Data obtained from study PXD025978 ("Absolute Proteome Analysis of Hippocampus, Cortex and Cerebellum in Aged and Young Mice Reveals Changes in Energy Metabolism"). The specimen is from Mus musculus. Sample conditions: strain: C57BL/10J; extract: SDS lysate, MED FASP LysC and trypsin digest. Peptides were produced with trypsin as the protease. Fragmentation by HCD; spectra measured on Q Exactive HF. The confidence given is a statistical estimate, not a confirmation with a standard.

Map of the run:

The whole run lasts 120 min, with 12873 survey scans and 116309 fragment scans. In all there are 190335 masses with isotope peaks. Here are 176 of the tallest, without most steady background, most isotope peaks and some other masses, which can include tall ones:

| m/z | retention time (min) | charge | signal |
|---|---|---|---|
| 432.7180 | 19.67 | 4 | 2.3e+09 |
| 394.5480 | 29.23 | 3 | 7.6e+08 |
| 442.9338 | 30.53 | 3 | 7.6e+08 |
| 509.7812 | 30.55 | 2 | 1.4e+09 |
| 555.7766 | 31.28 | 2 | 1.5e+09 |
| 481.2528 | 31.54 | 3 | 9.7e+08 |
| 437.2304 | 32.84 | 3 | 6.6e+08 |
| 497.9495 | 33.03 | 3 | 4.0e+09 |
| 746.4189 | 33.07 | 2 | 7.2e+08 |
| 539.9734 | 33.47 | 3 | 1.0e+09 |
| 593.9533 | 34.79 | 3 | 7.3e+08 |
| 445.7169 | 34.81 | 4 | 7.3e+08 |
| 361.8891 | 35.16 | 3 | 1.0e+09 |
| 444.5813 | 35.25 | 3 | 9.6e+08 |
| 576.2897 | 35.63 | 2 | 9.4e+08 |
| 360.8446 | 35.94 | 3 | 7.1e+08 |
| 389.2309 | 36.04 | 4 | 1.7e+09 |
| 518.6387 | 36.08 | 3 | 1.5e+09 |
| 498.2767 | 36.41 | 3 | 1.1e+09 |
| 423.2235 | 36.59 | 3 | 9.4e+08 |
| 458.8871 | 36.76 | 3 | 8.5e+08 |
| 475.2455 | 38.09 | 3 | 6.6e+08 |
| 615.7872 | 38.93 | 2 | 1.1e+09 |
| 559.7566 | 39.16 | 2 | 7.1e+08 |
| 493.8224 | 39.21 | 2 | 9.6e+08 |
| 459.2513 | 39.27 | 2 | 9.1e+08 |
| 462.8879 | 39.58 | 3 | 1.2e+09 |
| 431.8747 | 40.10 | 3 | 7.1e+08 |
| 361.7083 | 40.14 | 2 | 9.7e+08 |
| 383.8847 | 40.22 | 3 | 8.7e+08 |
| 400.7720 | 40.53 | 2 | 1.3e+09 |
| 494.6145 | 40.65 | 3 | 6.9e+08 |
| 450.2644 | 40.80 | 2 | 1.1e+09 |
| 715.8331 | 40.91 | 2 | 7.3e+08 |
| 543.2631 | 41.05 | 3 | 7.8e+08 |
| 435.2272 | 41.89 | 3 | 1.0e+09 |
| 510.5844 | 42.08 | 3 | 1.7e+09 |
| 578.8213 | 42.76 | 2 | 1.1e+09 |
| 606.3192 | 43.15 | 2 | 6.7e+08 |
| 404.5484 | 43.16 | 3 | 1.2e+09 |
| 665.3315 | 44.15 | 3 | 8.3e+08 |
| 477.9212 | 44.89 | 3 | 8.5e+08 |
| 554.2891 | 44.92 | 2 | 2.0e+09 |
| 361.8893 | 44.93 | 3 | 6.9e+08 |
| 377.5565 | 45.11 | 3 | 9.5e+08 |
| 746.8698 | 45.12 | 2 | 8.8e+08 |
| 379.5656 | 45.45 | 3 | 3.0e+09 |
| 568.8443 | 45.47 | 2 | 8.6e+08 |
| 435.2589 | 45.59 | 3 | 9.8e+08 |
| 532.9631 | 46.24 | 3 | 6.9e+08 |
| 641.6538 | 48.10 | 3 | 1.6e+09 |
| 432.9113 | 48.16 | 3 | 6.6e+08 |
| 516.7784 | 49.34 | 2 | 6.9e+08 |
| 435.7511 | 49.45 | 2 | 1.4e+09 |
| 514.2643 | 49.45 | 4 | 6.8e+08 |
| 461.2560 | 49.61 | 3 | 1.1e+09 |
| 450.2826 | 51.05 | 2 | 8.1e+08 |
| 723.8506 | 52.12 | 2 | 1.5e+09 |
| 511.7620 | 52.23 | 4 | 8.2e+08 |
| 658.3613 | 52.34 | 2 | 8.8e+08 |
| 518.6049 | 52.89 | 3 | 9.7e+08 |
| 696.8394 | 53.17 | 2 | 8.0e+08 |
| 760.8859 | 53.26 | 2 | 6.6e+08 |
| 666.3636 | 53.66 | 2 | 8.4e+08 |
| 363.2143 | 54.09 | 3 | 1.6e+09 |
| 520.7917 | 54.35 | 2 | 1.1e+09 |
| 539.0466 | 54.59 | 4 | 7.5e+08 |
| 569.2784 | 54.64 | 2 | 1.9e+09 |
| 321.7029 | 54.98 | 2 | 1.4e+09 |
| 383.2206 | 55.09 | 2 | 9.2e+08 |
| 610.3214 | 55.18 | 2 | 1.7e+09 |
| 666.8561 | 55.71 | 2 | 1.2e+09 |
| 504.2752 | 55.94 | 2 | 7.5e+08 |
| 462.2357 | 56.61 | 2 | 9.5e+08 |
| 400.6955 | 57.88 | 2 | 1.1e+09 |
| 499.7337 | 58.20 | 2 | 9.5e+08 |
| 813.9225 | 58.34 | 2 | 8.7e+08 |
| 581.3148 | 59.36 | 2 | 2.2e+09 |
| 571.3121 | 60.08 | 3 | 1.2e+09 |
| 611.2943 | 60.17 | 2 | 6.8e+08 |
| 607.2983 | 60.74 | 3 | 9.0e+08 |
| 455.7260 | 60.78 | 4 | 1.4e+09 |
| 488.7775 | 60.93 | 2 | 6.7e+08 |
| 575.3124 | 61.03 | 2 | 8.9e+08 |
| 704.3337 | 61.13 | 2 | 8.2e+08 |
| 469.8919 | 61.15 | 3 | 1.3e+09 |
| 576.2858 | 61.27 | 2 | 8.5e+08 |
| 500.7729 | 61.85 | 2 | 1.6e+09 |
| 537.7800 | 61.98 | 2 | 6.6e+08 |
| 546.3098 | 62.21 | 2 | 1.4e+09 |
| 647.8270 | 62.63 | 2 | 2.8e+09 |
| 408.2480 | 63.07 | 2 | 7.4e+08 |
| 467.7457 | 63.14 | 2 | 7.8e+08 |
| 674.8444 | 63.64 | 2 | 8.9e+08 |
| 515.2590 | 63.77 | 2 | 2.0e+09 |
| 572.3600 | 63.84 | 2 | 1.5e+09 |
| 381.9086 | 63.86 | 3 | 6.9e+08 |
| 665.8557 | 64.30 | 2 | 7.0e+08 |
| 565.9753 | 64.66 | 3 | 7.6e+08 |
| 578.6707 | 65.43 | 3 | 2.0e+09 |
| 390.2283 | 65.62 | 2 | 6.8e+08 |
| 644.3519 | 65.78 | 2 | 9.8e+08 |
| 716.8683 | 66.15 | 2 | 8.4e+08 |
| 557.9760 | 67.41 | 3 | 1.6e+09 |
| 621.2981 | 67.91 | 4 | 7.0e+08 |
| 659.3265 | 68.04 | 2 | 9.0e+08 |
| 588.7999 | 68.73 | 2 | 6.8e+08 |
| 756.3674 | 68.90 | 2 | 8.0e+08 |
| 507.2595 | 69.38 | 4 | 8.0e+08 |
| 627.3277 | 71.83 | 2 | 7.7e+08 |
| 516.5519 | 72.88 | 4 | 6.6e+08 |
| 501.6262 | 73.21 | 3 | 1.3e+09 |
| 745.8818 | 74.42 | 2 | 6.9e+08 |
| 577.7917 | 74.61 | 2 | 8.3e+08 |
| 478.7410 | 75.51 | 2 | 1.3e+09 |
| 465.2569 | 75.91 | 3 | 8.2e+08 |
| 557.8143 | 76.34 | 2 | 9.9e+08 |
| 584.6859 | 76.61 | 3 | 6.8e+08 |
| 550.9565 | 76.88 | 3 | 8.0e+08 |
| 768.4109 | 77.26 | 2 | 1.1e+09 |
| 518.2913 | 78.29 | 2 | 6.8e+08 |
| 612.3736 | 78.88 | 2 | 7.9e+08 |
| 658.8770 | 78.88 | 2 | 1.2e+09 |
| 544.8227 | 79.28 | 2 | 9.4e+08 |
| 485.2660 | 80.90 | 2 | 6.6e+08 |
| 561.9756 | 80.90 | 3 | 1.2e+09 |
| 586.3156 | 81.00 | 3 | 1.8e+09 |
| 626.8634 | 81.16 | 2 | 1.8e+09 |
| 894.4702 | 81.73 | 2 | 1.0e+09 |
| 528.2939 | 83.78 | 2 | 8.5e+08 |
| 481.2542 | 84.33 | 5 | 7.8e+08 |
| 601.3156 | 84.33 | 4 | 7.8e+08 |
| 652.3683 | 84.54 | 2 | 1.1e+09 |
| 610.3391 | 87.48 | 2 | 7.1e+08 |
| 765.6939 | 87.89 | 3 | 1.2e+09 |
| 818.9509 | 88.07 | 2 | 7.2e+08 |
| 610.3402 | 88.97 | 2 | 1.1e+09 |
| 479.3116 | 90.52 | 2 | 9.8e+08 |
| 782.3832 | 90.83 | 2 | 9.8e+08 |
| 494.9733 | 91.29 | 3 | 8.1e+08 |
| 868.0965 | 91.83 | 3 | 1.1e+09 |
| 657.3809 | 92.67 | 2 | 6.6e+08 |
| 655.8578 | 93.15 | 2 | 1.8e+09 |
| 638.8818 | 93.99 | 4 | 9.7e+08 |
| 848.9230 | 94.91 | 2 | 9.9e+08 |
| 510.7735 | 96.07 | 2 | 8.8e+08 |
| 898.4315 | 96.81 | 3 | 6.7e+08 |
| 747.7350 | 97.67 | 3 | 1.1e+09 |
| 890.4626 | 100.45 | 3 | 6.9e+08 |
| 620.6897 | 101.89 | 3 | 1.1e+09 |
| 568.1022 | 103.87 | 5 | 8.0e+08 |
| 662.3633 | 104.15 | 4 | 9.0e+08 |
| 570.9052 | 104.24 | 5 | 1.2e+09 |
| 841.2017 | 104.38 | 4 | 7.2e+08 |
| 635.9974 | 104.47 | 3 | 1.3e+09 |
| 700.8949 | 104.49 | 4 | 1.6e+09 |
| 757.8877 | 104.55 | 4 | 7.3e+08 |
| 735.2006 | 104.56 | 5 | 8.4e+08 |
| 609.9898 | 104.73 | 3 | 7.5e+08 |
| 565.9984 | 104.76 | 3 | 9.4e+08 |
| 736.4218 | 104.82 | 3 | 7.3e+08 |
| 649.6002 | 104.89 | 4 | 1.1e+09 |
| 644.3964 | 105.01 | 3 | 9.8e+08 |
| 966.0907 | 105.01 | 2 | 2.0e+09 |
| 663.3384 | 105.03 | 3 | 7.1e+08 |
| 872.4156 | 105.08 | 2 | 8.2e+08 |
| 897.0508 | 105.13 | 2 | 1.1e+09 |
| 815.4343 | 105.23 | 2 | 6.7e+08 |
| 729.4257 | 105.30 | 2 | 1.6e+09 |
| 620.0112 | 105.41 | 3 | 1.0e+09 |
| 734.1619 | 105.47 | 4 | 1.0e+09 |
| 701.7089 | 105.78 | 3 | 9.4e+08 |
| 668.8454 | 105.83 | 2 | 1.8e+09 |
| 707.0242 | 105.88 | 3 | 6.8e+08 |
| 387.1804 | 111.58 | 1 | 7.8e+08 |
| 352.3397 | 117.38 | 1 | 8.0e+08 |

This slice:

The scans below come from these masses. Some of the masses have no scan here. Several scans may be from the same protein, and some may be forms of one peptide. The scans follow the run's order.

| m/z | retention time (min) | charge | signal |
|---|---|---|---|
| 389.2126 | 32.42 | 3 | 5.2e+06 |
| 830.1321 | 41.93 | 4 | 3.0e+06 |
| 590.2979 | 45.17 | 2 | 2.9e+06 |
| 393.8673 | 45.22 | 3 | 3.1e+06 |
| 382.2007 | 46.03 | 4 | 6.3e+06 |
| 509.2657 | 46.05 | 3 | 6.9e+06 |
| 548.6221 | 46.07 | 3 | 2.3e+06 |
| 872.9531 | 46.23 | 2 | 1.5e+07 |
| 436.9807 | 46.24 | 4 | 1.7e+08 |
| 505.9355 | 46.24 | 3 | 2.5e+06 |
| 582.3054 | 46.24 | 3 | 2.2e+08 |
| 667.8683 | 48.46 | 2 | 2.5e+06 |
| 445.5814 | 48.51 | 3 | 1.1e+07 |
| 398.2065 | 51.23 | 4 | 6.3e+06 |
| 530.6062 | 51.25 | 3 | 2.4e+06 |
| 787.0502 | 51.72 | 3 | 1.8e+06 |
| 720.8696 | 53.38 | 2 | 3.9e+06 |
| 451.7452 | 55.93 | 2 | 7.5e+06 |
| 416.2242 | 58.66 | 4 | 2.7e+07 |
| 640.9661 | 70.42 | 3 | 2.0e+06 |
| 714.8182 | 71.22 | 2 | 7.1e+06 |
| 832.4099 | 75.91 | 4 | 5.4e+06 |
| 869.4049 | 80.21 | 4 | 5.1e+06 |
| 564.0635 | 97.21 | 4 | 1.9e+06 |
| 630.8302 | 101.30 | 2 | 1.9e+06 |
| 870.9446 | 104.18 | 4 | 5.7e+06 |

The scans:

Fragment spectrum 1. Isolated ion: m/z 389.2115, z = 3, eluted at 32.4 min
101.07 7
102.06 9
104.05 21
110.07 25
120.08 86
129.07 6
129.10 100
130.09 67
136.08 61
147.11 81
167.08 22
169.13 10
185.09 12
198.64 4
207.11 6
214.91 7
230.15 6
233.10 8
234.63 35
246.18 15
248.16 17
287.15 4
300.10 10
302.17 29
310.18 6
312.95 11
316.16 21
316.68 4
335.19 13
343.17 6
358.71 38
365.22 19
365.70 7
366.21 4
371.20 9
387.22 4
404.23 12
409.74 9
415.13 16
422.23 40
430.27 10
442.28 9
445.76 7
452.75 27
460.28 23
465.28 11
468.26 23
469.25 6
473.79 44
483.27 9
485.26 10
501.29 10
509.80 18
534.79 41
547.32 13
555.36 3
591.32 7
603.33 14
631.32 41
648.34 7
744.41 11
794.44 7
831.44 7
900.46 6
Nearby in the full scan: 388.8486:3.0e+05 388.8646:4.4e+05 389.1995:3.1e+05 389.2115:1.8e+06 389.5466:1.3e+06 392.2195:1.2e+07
Call: PVRDYLSSTK, probability 99%
Ions assigned: y1 (147.11), y2 (248.16), y3 (335.19), y4 (422.23), y8^2+ (485.26), y9^2+ (534.79), b4 (468.26), b4^2+ (234.63), b5 (631.32), b5^2+ (316.16), b6 (744.41), b7 (831.44), y1-18 (129.10), y1-17 (130.09), y2-18 (230.15), b8-18 (900.46), a2 (169.13), a5 (603.33), internal-VRD (371.20), immonium Y (136.08)

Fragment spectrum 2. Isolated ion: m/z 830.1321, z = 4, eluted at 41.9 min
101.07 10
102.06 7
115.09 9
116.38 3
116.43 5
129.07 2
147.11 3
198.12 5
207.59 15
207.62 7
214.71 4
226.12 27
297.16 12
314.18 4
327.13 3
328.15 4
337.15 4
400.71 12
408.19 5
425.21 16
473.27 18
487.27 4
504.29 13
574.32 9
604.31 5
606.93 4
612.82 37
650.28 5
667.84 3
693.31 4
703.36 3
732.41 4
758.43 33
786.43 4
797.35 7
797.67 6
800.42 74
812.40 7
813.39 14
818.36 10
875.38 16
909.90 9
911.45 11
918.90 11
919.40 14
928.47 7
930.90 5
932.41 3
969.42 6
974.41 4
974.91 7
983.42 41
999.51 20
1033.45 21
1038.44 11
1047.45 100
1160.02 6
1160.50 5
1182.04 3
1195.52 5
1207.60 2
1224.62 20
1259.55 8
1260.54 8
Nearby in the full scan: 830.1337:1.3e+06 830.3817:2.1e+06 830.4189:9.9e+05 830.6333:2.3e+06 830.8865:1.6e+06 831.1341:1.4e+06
Call: ETPSRETVRSEMCENSEQPQAQPETPTQK, probability 90%
Ions assigned: y1 (147.11), y4 (473.27), y5 (574.32), y6 (703.36), y7 (800.42), y7^2+ (400.71), y8 (928.47), y9 (999.51), y11 (1224.62), y11^2+ (612.82), b3 (328.15), b14^2+ (818.36), b15^2+ (875.38), b16^2+ (918.90), b17^2+ (983.42), b18^2+ (1047.45), b21^2+ (1195.52), b21^3+ (797.35), b22^2+ (1259.55), y8-17 (911.45), y11-17 (1207.60), y11-17^2+ (604.31), y12-18^2+ (667.84), b16-18^2+ (909.90), b17-18^2+ (974.41), b17-17^2+ (974.91), b18-18^2+ (1038.44), a1 (102.06), internal-QP-28 (198.12), internal-QP (226.12), internal-PQA (297.16), internal-QPQA (425.21), immonium Q (101.07), b16^2+ iso1 (919.40)

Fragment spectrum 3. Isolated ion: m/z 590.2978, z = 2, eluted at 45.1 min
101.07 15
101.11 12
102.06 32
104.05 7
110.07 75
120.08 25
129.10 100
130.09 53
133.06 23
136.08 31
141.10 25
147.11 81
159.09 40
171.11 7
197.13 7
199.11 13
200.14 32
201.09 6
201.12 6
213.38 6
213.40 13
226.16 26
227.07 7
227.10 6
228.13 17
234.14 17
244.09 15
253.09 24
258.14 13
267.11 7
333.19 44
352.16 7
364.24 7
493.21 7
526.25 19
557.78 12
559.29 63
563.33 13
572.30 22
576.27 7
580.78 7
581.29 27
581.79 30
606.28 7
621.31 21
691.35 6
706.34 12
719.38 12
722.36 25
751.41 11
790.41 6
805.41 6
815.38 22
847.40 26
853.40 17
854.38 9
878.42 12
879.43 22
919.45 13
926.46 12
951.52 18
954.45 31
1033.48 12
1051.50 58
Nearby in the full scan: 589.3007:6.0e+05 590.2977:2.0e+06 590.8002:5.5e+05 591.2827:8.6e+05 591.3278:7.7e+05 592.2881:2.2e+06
Call: KPTMYPEWK, probability 99%
Ions assigned: y1 (147.11), y2 (333.19), y4 (559.29), y5 (722.36), y6 (853.40), y7 (954.45), y8 (1051.50), y8^2+ (526.25), b2 (226.16), b5 (621.31), b7 (847.40), b8 (1033.48), y1-18 (129.10), y1-17 (130.09), a1 (101.11), precursor-18^2+ (581.29), precursor-17^2+ (581.79), internal-PT-28 (171.11), internal-PT (199.11), internal-PE (227.10), internal-PTMY (493.21), immonium E (102.06), immonium M (104.05), immonium Y (136.08), immonium W (159.09)

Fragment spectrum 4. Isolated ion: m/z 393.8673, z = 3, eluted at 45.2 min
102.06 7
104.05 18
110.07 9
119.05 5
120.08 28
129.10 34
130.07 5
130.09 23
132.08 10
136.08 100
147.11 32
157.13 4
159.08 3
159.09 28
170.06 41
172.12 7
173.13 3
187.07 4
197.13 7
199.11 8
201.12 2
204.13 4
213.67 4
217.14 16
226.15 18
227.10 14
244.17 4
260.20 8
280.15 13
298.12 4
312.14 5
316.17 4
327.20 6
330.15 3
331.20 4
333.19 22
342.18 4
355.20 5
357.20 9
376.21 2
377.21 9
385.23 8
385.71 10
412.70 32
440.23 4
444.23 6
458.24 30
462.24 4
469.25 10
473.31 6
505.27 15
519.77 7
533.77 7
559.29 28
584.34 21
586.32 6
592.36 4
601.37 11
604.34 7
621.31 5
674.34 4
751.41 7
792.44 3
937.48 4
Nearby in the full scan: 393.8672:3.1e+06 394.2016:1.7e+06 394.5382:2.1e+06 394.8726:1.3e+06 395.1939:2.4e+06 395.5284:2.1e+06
The same neutral mass as scan 3, at another charge and at about the same time. Recurring here: scan 3's b2, b5, y1, y2 and y4.
Call: KPTMYPEWK, probability 99%
Ions assigned: y1 (147.11), y2 (333.19), y3 (462.24), y4 (559.29), y4^2+ (280.15), b2 (226.15), b3 (327.20), b4 (458.24), b5 (621.31), y1-18 (129.10), y1-17 (130.09), y2-17 (316.17), y3-18 (444.23), b4-18 (440.23), internal-PT (199.11), internal-PE (227.10), internal-PTM-18 (312.14), internal-PTM (330.15), immonium E (102.06), immonium M (104.05), immonium Y (136.08), immonium W (159.09)

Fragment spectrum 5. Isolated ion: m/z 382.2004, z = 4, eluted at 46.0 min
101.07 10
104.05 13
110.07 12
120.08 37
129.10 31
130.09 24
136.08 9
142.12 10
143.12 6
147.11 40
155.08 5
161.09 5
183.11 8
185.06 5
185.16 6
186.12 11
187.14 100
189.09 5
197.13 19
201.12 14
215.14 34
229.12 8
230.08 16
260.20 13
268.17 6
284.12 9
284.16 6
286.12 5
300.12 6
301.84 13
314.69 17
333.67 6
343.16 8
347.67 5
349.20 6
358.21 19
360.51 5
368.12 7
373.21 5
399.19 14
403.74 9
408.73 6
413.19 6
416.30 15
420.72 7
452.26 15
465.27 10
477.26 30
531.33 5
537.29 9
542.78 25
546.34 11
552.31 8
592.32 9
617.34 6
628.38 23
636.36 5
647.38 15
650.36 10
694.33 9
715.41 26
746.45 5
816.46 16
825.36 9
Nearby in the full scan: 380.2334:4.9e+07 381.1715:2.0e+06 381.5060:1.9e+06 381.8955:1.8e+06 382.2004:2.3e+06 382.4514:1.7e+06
Call: LDNVMLDRDGHIK, probability 99%
Ions assigned: y1 (147.11), y2 (260.20), y7^2+ (420.72), y8^2+ (477.26), y9^2+ (542.78), y10^2+ (592.32), b2 (229.12), b3 (343.16), y1-18 (129.10), y1-17 (130.09), a2 (201.12), immonium M (104.05), immonium H (110.07)

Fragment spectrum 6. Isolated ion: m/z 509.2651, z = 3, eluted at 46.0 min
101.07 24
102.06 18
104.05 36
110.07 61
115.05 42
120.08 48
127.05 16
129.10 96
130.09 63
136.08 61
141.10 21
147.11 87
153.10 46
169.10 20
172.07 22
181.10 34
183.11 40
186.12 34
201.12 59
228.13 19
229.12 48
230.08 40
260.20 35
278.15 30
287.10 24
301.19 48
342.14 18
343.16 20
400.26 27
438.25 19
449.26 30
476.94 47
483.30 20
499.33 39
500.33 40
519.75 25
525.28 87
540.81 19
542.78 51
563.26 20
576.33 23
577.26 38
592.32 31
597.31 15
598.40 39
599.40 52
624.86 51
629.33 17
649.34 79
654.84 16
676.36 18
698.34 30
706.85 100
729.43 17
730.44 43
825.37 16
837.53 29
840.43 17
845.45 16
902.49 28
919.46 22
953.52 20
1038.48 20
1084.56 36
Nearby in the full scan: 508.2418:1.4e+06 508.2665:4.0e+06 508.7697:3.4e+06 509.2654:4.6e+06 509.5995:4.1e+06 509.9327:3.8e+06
Same neutral mass as scan 5, at another charge and at about the same time. The peaks in common include that scan's b2, b3, y1, y2, y9^2+ and y10^2+.
Call: LDNVMLDRDGHIK, probability 99%
Ions assigned: y1 (147.11), y2 (260.20), y7 (840.43), y8 (953.52), y9 (1084.56), y9^2+ (542.78), y10^2+ (592.32), y11^2+ (649.34), y12^2+ (706.85), b2 (229.12), b3 (343.16), y1-18 (129.10), y1-17 (130.09), y12-17^2+ (698.34), a2 (201.12), immonium M (104.05), immonium H (110.07)
Further peaks fit a co-eluting peptide: GGGDMVVVGPK, charge 2, m/z 508.27; its peaks: b2 (115.05), b3 (172.07), b4 (287.10), y3 (301.19), y4 (400.26), y5 (499.33), y6 (598.40), y7 (729.43)

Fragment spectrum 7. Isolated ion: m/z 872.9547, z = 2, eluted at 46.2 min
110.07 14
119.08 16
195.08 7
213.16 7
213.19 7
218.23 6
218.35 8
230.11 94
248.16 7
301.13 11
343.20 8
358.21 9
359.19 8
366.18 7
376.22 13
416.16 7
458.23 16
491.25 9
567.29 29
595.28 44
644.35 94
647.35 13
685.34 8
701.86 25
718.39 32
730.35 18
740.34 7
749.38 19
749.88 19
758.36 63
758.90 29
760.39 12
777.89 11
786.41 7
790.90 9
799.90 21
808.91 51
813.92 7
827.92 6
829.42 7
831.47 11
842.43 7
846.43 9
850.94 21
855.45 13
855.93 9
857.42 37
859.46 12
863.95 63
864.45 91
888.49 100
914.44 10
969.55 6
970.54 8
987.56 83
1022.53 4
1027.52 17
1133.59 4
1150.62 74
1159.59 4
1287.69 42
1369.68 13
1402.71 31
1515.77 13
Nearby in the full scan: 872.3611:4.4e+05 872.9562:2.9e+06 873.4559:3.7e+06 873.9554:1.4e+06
Call: TQIDHYVGIARDQTK, probability 99%
Ions assigned: y2 (248.16), y3 (376.22), y4 (491.25), y5 (647.35), y6 (718.39), y7 (831.47), y8 (888.49), y9 (987.56), y10 (1150.62), y11 (1287.69), y11^2+ (644.35), y12 (1402.71), y12^2+ (701.86), b2 (230.11), b3 (343.20), b4 (458.23), b5 (595.28), b7 (857.42), b8 (914.44), b9 (1027.52), b12 (1369.68), b12^2+ (685.34), b13^2+ (749.38), b14^2+ (799.90), y3-18 (358.21), y3-17 (359.19), y9-18 (969.55), y9-17 (970.54), y10-17 (1133.59), y13-17^2+ (749.88), y14-17^2+ (813.92), b6-18 (740.34), b14-18^2+ (790.90), a5 (567.29), a7 (829.42), precursor-18^2+ (863.95), precursor-17^2+ (864.45), internal-HY (301.13), internal-IDH (366.18), internal-DHY (416.16), immonium H (110.07)

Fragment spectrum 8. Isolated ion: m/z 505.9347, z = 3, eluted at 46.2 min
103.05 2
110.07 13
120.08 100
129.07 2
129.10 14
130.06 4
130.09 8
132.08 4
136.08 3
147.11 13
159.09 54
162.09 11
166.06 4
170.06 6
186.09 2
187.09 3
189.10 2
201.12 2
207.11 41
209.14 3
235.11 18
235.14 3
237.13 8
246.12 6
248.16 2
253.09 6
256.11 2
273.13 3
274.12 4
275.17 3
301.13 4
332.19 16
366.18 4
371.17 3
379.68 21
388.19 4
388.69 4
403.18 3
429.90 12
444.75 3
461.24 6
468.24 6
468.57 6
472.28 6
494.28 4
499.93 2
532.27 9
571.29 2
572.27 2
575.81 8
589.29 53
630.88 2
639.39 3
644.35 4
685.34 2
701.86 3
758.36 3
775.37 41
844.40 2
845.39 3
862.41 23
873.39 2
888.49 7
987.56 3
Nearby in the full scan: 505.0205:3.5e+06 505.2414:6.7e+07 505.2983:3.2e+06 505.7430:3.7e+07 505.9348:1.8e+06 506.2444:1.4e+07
Relative to scan 7, this peptide measures about 229.11 Da lighter. The two peak together, so the shorter may have broken off the longer in the ion source. Shared peaks include scan 7's y2, y8, y9, y11^2+ and y12^2+. Moved by the same mass: that scan's b5 to 366.18 (b3 here), b8 to 685.34 (b6 here).
Call: IDHYVGIARDQTK, probability 90%
Ions assigned: y1 (147.11), y2 (248.16), y4^2+ (246.12), y8 (888.49), y8^2+ (444.75), y9 (987.56), y9^2+ (494.28), y10^2+ (575.81), y11^2+ (644.35), y11^3+ (429.90), y12^2+ (701.86), y12^3+ (468.24), b3 (366.18), b6 (685.34), y1-18 (129.10), y1-17 (130.09), a2 (201.12), precursor-18^3+ (499.93), immonium H (110.07), immonium Y (136.08), y12^3+ iso1 (468.57)

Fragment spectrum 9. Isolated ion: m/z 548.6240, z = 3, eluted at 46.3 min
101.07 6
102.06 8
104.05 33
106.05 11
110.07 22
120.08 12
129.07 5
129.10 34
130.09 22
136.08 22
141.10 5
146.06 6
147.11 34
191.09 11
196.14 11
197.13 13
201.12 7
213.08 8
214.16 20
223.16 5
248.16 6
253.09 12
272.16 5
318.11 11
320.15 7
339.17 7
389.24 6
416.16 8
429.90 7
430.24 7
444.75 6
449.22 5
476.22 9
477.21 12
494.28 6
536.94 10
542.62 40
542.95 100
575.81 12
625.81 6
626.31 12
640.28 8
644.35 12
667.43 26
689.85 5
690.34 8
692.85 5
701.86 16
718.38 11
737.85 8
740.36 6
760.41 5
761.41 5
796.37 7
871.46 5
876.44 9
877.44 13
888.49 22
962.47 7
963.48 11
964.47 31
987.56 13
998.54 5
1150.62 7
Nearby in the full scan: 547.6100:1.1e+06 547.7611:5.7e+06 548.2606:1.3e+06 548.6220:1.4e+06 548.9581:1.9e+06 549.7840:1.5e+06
Compared with scan 7, this peptide measures about 101.04 Da lighter. Recurring here: that scan's y2, y6, y8, y9, y10, y11^2+ and y12^2+.
Call: QIDHYVGIARDQTK, probability 99%
Ions assigned: y1 (147.11), y2 (248.16), y6 (718.38), y8 (888.49), y8^2+ (444.75), y9 (987.56), y9^2+ (494.28), y10 (1150.62), y10^2+ (575.81), y11^2+ (644.35), y11^3+ (429.90), y12^2+ (701.86), y1-18 (129.10), y1-17 (130.09), y8-17 (871.46), y12-18^2+ (692.85), b3-18 (339.17), b4-18 (476.22), b4-17 (477.21), b5-17 (640.28), b5-18^2+ (320.15), b7-17 (796.37), b11-18^2+ (625.81), b11-17^2+ (626.31), b12-18^2+ (689.85), b12-17^2+ (690.34), b13-18^2+ (740.36), a1 (101.07), a2 (214.16), precursor-18^3+ (542.62), precursor-17^3+ (542.95), internal-DH (253.09), internal-DHY (416.16), immonium H (110.07), immonium Y (136.08), y11^3+ iso1 (430.24)

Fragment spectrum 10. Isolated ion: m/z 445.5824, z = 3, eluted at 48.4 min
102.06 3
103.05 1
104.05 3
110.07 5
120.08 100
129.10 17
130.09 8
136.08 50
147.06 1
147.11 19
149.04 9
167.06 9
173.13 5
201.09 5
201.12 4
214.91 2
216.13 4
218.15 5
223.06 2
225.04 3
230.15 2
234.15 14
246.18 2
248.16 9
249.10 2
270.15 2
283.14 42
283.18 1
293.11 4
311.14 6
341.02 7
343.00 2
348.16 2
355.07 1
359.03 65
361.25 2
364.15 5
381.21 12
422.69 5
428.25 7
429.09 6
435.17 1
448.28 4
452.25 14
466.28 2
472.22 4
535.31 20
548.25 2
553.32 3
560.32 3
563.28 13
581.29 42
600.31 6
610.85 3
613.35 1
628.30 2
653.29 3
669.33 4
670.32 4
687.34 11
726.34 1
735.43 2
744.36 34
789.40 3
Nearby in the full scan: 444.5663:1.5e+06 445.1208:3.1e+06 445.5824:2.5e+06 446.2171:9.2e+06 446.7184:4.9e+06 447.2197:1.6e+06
Call: NTRIDSISSLTK, probability 99%
Ions assigned: y1 (147.11), y2 (248.16), y3 (361.25), y4 (448.28), y5 (535.31), y7 (735.43), y10^2+ (560.32), y11^2+ (610.85), b5 (600.31), b6 (687.34), y1-18 (129.10), y1-17 (130.09), y2-18 (230.15), b6-18 (669.33), b6-17 (670.32)
Further peaks fit a co-eluting peptide: FYEAFSK, charge 2, m/z 446.22; its peaks: y2 (234.15), b2 (311.14), y3 (381.21), y4 (452.25), y5 (581.29), y6 (744.36)

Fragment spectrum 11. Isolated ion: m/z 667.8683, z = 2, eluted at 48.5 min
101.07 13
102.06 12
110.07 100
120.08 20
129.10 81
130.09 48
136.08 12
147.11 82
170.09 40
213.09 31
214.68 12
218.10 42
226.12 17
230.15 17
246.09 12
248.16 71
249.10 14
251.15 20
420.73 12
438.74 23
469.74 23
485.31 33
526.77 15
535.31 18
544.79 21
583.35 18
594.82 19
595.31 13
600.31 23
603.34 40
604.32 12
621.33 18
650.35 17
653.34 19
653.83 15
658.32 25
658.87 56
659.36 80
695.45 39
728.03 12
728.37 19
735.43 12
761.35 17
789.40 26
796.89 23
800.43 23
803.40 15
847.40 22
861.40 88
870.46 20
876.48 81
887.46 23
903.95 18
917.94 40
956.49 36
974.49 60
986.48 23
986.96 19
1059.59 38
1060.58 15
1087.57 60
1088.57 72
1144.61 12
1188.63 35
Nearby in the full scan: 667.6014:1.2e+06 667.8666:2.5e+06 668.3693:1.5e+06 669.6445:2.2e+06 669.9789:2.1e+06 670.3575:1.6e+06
The same neutral mass as scan 10, at another charge and at about the same time. Shared peaks include scan 10's b5, y1, y2, y5 and y7.
Call: NTRIDSISSLTK, probability 99%
Ions assigned: y1 (147.11), y2 (248.16), y5 (535.31), y7 (735.43), b5 (600.31), b7 (800.43), b8 (887.46), b9 (974.49), b10 (1087.57), b11 (1188.63), b11^2+ (594.82), y1-18 (129.10), y1-17 (130.09), y2-18 (230.15), b9-18 (956.49), precursor-18^2+ (658.87), precursor-17^2+ (659.36), b10 iso1 (1088.57)

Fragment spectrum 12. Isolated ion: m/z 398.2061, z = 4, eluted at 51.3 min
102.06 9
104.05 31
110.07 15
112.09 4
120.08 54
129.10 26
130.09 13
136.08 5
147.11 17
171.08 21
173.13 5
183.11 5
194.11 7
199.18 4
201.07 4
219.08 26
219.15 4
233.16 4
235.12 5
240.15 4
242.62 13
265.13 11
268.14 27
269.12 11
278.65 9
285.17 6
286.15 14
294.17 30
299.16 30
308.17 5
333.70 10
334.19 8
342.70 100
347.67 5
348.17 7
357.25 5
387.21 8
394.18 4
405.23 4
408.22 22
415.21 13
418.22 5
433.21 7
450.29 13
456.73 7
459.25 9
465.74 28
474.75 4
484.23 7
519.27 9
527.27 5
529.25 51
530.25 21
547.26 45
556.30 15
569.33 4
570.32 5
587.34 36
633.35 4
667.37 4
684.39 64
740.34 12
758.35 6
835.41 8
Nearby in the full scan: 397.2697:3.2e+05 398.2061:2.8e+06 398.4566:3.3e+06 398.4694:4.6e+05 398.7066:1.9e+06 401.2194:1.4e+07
Call: ERFNIDMPHRFK, probability 99%
Ions assigned: y1 (147.11), y3 (450.29), y4 (587.34), y4^2+ (294.17), y5 (684.39), y5^2+ (342.70), y6^2+ (408.22), y7^2+ (465.74), b2 (286.15), b4 (547.26), y1-18 (129.10), y1-17 (130.09), y4-18 (569.33), y4-17 (570.32), y5-17 (667.37), y7-18^2+ (456.73), b2-18 (268.14), b2-17 (269.12), b3-18 (415.21), b4-18 (529.25), b4-18^2+ (265.13), b6-17 (758.35), a1 (102.06), a3 (405.23), a4 (519.27), internal-PH (235.12), immonium M (104.05), immonium H (110.07), immonium R-17 (112.09), immonium F (120.08)

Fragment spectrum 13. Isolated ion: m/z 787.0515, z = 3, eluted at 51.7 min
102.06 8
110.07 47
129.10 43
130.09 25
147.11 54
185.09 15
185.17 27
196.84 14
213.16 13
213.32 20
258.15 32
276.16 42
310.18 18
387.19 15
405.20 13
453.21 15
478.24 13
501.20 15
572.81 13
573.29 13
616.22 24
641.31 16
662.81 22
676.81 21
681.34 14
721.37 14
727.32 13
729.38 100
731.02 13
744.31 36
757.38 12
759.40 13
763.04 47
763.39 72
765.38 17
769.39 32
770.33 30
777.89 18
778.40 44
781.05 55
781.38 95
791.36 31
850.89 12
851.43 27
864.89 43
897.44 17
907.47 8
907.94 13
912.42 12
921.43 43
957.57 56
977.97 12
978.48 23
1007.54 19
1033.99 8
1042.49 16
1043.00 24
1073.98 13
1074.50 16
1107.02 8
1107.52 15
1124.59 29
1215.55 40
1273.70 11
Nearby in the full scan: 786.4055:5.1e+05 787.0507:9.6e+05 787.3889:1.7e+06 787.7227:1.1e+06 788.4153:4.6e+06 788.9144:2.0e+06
Call: VIQQRNEECDHTQFLIEEK, probability 99%
Ions assigned: y1 (147.11), y2 (276.16), y3 (405.20), y8 (1007.54), y9^2+ (572.81), y17^2+ (1073.98), b2 (213.16), b10 (1215.55), b11^2+ (676.81), b12^2+ (727.32), b13^2+ (791.36), b14^2+ (864.89), b15^2+ (921.43), b16^2+ (977.97), b17^2+ (1042.49), b18^2+ (1107.02), y1-18 (129.10), y1-17 (130.09), y2-18 (258.15), y3-18 (387.19), b7-17 (851.43), b15-18^2+ (912.42), b17-17^2+ (1033.99), a2 (185.17), precursor-18^3+ (781.05), precursor-17^3+ (781.38), immonium E (102.06), immonium H (110.07), b16^2+ iso1 (978.48), b17^2+ iso1 (1043.00), b18^2+ iso1 (1107.52)

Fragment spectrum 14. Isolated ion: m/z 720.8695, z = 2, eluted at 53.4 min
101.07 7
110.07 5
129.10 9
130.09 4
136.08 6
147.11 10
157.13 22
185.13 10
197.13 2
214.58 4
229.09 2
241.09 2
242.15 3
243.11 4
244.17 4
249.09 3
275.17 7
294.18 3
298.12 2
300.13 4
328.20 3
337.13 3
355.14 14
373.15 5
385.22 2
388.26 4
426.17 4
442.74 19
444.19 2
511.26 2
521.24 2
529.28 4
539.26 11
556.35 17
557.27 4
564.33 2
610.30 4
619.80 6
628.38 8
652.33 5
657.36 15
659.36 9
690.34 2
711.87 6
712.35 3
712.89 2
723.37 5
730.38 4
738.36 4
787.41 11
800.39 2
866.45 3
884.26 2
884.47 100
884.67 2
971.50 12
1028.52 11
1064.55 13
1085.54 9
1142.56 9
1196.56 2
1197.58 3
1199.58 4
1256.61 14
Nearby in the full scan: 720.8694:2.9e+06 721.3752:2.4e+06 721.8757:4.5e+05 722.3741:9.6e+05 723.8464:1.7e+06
Call: ALGGGGGSPGACPALGAK, probability 99%
Ions assigned: y1 (147.11), y3 (275.17), y4 (388.26), y6 (556.35), y7 (659.36), y9 (787.41), y10 (884.47), y10^2+ (442.74), y11 (971.50), y12 (1028.52), y13 (1085.54), y14 (1142.56), y15 (1199.58), y16 (1256.61), b2 (185.13), b3 (242.15), b8 (557.27), y1-18 (129.10), y1-17 (130.09), y16-18^2+ (619.80), b8-18 (539.26), a2 (157.13), a8 (529.28), precursor-18^2+ (711.87), precursor-17^2+ (712.35), internal-GGGG (229.09)

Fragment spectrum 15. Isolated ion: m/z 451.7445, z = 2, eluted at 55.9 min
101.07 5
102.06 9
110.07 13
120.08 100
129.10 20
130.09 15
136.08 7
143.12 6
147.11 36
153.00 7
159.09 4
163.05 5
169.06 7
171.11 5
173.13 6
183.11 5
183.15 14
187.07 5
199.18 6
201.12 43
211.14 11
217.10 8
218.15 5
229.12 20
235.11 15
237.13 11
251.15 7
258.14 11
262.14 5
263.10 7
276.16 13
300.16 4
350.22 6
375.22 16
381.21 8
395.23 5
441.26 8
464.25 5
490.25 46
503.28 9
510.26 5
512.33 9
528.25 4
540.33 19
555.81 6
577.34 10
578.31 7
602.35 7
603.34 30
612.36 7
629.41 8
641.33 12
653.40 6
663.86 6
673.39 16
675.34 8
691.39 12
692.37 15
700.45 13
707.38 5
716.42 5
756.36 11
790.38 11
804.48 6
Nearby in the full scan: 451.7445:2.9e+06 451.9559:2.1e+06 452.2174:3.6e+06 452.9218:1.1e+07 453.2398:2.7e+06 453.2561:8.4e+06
Call: EGLLDVEK, probability 99%
Ions assigned: y1 (147.11), y2 (276.16), y3 (375.22), y4 (490.25), y5 (603.34), y6 (716.42), b2 (187.07), b3 (300.16), y1-18 (129.10), y1-17 (130.09), y2-18 (258.14), b2-18 (169.06), b4-18 (395.23), b5-18 (510.26), a1 (102.06)

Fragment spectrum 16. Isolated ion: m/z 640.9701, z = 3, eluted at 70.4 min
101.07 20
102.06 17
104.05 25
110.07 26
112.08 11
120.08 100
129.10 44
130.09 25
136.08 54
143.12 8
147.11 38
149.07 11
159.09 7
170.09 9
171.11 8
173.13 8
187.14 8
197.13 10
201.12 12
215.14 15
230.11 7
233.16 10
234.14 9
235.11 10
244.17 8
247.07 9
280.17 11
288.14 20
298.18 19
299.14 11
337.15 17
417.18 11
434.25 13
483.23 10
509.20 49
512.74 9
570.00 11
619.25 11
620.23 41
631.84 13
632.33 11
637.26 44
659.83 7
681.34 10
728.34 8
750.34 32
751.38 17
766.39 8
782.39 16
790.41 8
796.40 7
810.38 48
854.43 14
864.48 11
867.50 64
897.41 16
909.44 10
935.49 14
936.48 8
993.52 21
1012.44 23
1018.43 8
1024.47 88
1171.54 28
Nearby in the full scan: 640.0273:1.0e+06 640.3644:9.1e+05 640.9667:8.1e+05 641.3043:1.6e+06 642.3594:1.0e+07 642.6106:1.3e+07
Call: YYRPTEVDFLQGDCSK, probability 90%
Ions assigned: y1 (147.11), y2 (234.14), y3 (337.15), y5 (509.20), y6 (637.26), y7 (750.34), y8 (897.41), y9 (1012.44), b3 (483.23), b5 (681.34), b6 (810.38), b7 (909.44), b8 (1024.47), b8^2+ (512.74), b9 (1171.54), y1-18 (129.10), y1-17 (130.09), y6-18 (619.25), y6-17 (620.23), a2 (299.14), a6 (782.39), immonium Q (101.07), immonium E (102.06), immonium F (120.08), immonium Y (136.08)

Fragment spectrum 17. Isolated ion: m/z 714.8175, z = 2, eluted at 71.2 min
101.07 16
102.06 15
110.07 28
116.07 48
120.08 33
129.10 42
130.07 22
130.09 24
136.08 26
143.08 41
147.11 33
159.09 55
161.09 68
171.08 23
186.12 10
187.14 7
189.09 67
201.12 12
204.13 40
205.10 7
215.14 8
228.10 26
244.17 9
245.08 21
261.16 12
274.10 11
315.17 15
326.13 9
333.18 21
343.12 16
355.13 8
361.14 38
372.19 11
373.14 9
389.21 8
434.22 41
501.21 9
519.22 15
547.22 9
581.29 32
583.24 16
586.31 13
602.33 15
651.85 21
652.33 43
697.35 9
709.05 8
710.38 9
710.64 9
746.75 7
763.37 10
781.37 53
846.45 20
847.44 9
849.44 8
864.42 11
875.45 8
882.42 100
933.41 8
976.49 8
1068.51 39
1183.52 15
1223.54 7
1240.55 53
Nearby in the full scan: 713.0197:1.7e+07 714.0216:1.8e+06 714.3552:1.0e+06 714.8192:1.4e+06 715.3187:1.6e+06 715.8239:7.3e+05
Call: STGDWTEAFTEGK, probability 99%
Ions assigned: y1 (147.11), y2 (204.13), y3 (333.18), y4 (434.22), y5 (581.29), y6 (652.33), y7 (781.37), y8 (882.42), y9 (1068.51), y10 (1183.52), y11 (1240.55), b2 (189.09), b4 (361.14), b5 (547.22), y1-18 (129.10), y1-17 (130.09), y2-18 (186.12), y3-18 (315.17), y8-18 (864.42), b2-18 (171.08), b3-18 (228.10), b4-18 (343.12), a2 (161.09), a5 (519.22), internal-TGD (274.10), immonium E (102.06), immonium F (120.08), immonium W (159.09)

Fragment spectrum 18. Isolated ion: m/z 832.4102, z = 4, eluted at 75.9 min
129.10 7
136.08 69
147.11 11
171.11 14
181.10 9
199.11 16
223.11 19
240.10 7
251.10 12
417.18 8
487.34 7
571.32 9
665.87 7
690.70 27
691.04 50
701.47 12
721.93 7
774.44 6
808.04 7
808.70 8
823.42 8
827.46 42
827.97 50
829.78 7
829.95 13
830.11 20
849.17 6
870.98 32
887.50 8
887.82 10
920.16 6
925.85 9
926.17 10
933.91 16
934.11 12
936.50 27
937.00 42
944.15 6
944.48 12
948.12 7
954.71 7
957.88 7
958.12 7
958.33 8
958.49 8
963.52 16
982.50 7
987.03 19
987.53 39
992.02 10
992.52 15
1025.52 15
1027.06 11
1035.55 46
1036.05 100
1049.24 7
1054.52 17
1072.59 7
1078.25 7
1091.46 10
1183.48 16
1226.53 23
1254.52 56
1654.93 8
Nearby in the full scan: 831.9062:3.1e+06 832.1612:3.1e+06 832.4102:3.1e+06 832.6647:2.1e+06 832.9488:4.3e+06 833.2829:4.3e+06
Call: YSEDSRETTGGAPTMSPDLEQEQLTIRAIK as its M+3 isotope, probability 90%
Ions assigned: y1 (147.11), y4 (487.34), y6 (701.47), y14^2+ (827.46), y15^2+ (870.98), y16^2+ (936.50), y17^2+ (987.03), y18^2+ (1035.55), y18^3+ (690.70), b2 (251.10), b11 (1183.48), b12 (1254.52), y1-18 (129.10), a2 (223.11), a12 (1226.53), internal-PTMS (417.18), immonium Y (136.08), y18^3+ iso1 (691.04), y14^2+ iso1 (827.97), y16^2+ iso1 (937.00), y17^2+ iso1 (987.53), y18^2+ iso1 (1036.05)

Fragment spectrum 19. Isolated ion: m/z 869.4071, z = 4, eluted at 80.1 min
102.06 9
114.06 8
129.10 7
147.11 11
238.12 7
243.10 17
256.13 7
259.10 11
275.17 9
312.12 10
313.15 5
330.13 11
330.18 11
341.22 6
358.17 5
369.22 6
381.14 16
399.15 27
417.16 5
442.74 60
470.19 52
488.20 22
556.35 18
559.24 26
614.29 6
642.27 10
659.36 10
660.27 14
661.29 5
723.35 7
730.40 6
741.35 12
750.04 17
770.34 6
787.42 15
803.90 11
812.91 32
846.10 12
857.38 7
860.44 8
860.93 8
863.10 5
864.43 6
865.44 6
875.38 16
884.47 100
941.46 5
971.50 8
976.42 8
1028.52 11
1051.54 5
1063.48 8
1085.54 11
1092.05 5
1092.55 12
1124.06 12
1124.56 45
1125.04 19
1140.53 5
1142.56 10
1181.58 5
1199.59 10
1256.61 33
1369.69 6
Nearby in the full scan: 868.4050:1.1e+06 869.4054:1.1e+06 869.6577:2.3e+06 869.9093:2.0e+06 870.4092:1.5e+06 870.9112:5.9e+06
Relative to scan 14, the neutral mass is about 2033.87 Da heavier. Shared peaks include that scan's y10, y10^2+, y11, y12, y13, y14, y15 and y16.
Call: [+42.0106]-AESSAATQSPSVSSSSSGAEPSALGGGGGSPGACPALGAK, probability 99%
Ions assigned: y1 (147.11), y3 (275.17), y6 (556.35), y7 (659.36), y7^2+ (330.18), y8 (730.40), y9 (787.42), y10 (884.47), y10^2+ (442.74), y11 (971.50), y12 (1028.52), y13 (1085.54), y14 (1142.56), y15 (1199.59), y16 (1256.61), y17 (1369.69), y20^2+ (812.91), y23^2+ (941.46), b1 (114.06), b2 (243.10), b3 (330.13), b4 (417.16), b5 (488.20), b6 (559.24), b7 (660.27), b9 (875.38), y1-18 (129.10), y14-18 (1124.56), y15-18 (1181.58), y20-18^2+ (803.90), b3-18 (312.12), b4-18 (399.15), b5-18 (470.19), b7-18 (642.27), b8-18 (770.34), b9-18 (857.38), b12-18 (1140.53), internal-PSA-18 (238.12), internal-PSA (256.13), internal-GGGS (259.10), internal-QSP (313.15), internal-PSAL (369.22), immonium E (102.06)

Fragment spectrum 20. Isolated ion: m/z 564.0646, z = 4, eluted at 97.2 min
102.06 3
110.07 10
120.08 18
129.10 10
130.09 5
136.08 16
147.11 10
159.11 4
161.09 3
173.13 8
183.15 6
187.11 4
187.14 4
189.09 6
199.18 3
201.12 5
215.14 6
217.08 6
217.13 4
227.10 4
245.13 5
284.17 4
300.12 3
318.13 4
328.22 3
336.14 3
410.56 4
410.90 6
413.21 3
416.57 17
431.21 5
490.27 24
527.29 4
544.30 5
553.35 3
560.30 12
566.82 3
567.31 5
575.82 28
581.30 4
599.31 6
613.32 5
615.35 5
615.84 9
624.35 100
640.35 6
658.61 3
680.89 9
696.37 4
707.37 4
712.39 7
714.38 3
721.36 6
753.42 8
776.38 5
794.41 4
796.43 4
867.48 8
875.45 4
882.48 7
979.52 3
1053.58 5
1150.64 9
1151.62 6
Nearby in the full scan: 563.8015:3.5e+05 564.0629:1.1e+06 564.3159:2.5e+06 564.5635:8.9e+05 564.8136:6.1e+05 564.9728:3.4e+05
Call: TDTLLYSVLPPSVANELRHK, probability 99%
Ions assigned: y1 (147.11), y4 (553.35), y7 (867.48), y9 (1053.58), y9^2+ (527.29), y10 (1150.64), y10^2+ (575.82), y11^2+ (624.35), y11^3+ (416.57), y12^2+ (680.89), b2 (217.08), b3 (318.13), b4 (431.21), b5 (544.30), b6 (707.37), y1-18 (129.10), y1-17 (130.09), y10-18^2+ (566.82), y10-17^2+ (567.31), y11-18^2+ (615.35), y11-17^2+ (615.84), b3-18 (300.12), b4-18 (413.21), b7-18 (776.38), b8-18 (875.45), a2 (189.09), internal-SV-28 (159.11), internal-SV (187.11), internal-TL-28 (187.14), internal-TL (215.14), internal-TLL (328.22), immonium E (102.06), immonium H (110.07), immonium Y (136.08)

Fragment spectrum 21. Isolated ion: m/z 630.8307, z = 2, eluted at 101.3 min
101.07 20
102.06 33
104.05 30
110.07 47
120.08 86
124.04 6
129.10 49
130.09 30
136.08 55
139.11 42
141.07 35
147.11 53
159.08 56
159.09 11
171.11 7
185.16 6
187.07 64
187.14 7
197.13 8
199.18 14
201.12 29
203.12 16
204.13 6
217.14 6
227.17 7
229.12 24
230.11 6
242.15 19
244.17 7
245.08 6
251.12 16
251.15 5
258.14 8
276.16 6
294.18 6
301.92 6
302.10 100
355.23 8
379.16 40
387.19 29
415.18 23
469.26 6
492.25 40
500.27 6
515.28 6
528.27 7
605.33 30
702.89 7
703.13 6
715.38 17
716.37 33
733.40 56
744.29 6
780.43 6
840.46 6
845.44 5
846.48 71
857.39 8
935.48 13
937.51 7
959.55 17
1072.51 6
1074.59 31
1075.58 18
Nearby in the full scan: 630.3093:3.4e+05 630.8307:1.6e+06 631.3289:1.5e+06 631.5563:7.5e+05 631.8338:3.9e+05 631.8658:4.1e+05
Call: GEDLIQILCEK, probability 99%
Ions assigned: y1 (147.11), y2 (276.16), y3 (379.16), y4 (492.25), y5 (605.33), y6 (733.40), y7 (846.48), y8 (959.55), y9 (1074.59), b2 (187.07), b3 (302.10), b4 (415.18), b5 (528.27), y1-18 (129.10), y1-17 (130.09), y2-18 (258.14), y6-18 (715.38), y6-17 (716.37), a2 (159.08), a4 (387.19), a5 (500.27), internal-LI-28 (199.18), internal-DL-28 (201.12), internal-LI (227.17), internal-DL (229.12), internal-IQ (242.15), internal-ED (245.08), internal-LIQ (355.23), immonium Q (101.07), immonium E (102.06)

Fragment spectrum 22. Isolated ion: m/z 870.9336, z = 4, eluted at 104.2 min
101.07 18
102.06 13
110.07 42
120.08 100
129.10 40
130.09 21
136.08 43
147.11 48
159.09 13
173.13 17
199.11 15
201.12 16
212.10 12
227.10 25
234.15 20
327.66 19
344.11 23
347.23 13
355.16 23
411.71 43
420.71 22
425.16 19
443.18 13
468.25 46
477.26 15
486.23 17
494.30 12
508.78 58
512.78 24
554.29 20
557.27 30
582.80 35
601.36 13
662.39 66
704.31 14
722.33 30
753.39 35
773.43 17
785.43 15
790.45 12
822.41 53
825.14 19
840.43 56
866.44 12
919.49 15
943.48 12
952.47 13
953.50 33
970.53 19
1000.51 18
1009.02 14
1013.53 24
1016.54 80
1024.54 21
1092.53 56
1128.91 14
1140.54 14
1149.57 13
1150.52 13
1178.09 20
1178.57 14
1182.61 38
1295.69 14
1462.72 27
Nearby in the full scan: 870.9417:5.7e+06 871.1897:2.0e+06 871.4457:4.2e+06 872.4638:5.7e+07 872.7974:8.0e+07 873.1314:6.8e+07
Call: DRVDAPVSLATGIPCSHPSIPDSFPEQPAFLSK as its M+2 isotope, probability 90%
Ions assigned: y1 (147.11), y2 (234.15), y3 (347.23), y4 (494.30), y6 (662.39), y7 (790.45), y8 (919.49), y9 (1016.54), y9^2+ (508.78), y13 (1462.72), y20^2+ (1092.53), b4 (486.23), b5 (557.27), b6^2+ (327.66), b7 (753.39), b8 (840.43), b8^2+ (420.71), b9 (953.50), b9^2+ (477.26), b10 (1024.54), b10^2+ (512.78), b12 (1182.61), b13 (1295.69), b19^2+ (952.47), b20^2+ (1009.02), y1-18 (129.10), y1-17 (130.09), y7-17 (773.43), b8-18 (822.41), b8-18^2+ (411.71), b9-18^2+ (468.25), b11-18^2+ (554.29), b12-18^2+ (582.80), b19-18^2+ (943.48), b20-17^2+ (1000.51), b23-18^2+ (1149.57), internal-SL-28 (173.13), internal-PE-28 (199.11), internal-SL (201.12), internal-PE (227.10), internal-PCSH (425.16), immonium Q (101.07), immonium E (102.06), immonium H (110.07), immonium F (120.08)

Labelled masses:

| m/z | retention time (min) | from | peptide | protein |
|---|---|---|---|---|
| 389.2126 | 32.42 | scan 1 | PVRDYLSSTK | Rtn3 |
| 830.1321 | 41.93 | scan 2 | ETPSRETVRSEMCENSEQPQAQPETPTQK | Rtn3 |
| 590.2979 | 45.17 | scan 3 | KPTMYPEWK | Prkcd |
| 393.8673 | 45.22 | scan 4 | KPTMYPEWK | Prkcd |
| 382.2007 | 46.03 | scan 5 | LDNVMLDRDGHIK | Prkcd |
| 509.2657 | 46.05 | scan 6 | LDNVMLDRDGHIK | Prkcd |
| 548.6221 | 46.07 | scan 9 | QIDHYVGIARDQTK | Rtn3 |
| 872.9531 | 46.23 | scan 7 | TQIDHYVGIARDQTK | Rtn3 |
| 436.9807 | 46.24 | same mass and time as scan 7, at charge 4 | TQIDHYVGIARDQTK | Rtn3 |
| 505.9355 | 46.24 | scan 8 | IDHYVGIARDQTK | Rtn3 |
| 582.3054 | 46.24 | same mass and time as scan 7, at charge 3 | TQIDHYVGIARDQTK | Rtn3 |
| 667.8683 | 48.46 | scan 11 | NTRIDSISSLTK | Rtn3 |
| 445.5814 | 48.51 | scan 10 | NTRIDSISSLTK | Rtn3 |
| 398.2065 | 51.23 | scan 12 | ERFNIDMPHRFK | Prkcd |
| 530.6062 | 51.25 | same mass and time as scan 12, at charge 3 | ERFNIDMPHRFK | Prkcd |
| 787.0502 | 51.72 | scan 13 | VIQQRNEECDHTQFLIEEK | Gucy1b1 |
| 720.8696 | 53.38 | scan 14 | ALGGGGGSPGACPALGAK | Rtn3 |
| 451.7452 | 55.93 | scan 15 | EGLLDVEK | Gucy1b1 |
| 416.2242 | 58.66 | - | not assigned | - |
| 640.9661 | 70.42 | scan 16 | YYRPTEVDFLQGDCSK | Gmds |
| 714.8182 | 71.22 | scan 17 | STGDWTEAFTEGK | Rtn3 |
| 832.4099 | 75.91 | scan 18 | YSEDSRETTGGAPTMSPDLEQEQLTIRAIK as its M+3 isotope | Rtn3 |
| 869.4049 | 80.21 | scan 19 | [+42.0106]-AESSAATQSPSVSSSSSGAEPSALGGGGGSPGACPALGAK | Rtn3 |
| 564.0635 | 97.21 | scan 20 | TDTLLYSVLPPSVANELRHK | Gucy1b1 |
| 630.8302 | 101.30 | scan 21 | GEDLIQILCEK | Cd34 |
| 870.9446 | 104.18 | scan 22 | DRVDAPVSLATGIPCSHPSIPDSFPEQPAFLSK as its M+2 isotope | Rtn3 |

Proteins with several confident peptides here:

- Scans 1, 2, 7, 8, 9, 10, 11, 14, 17, 18, 19 and 22: 11 peptides of Reticulon-3 (Rtn3, Q9ES97). These scans cover residues 2-41, 139-171, 387-409, 500-528, 658-687, 747-758 and 931-945 of its 964 residues.
- Scans 3, 4, 5, 6 and 12: 3 peptides of Protein kinase C delta type (Prkcd, P28867). These scans cover residues 48-56, 223-234 and 474-486 of its 674 residues.
- Scans 13, 15 and 20: 3 peptides of Guanylate cyclase soluble subunit beta-1 (Gucy1b1, O54865). These scans cover residues 166-184, 282-289 and 390-409 of its 620 residues.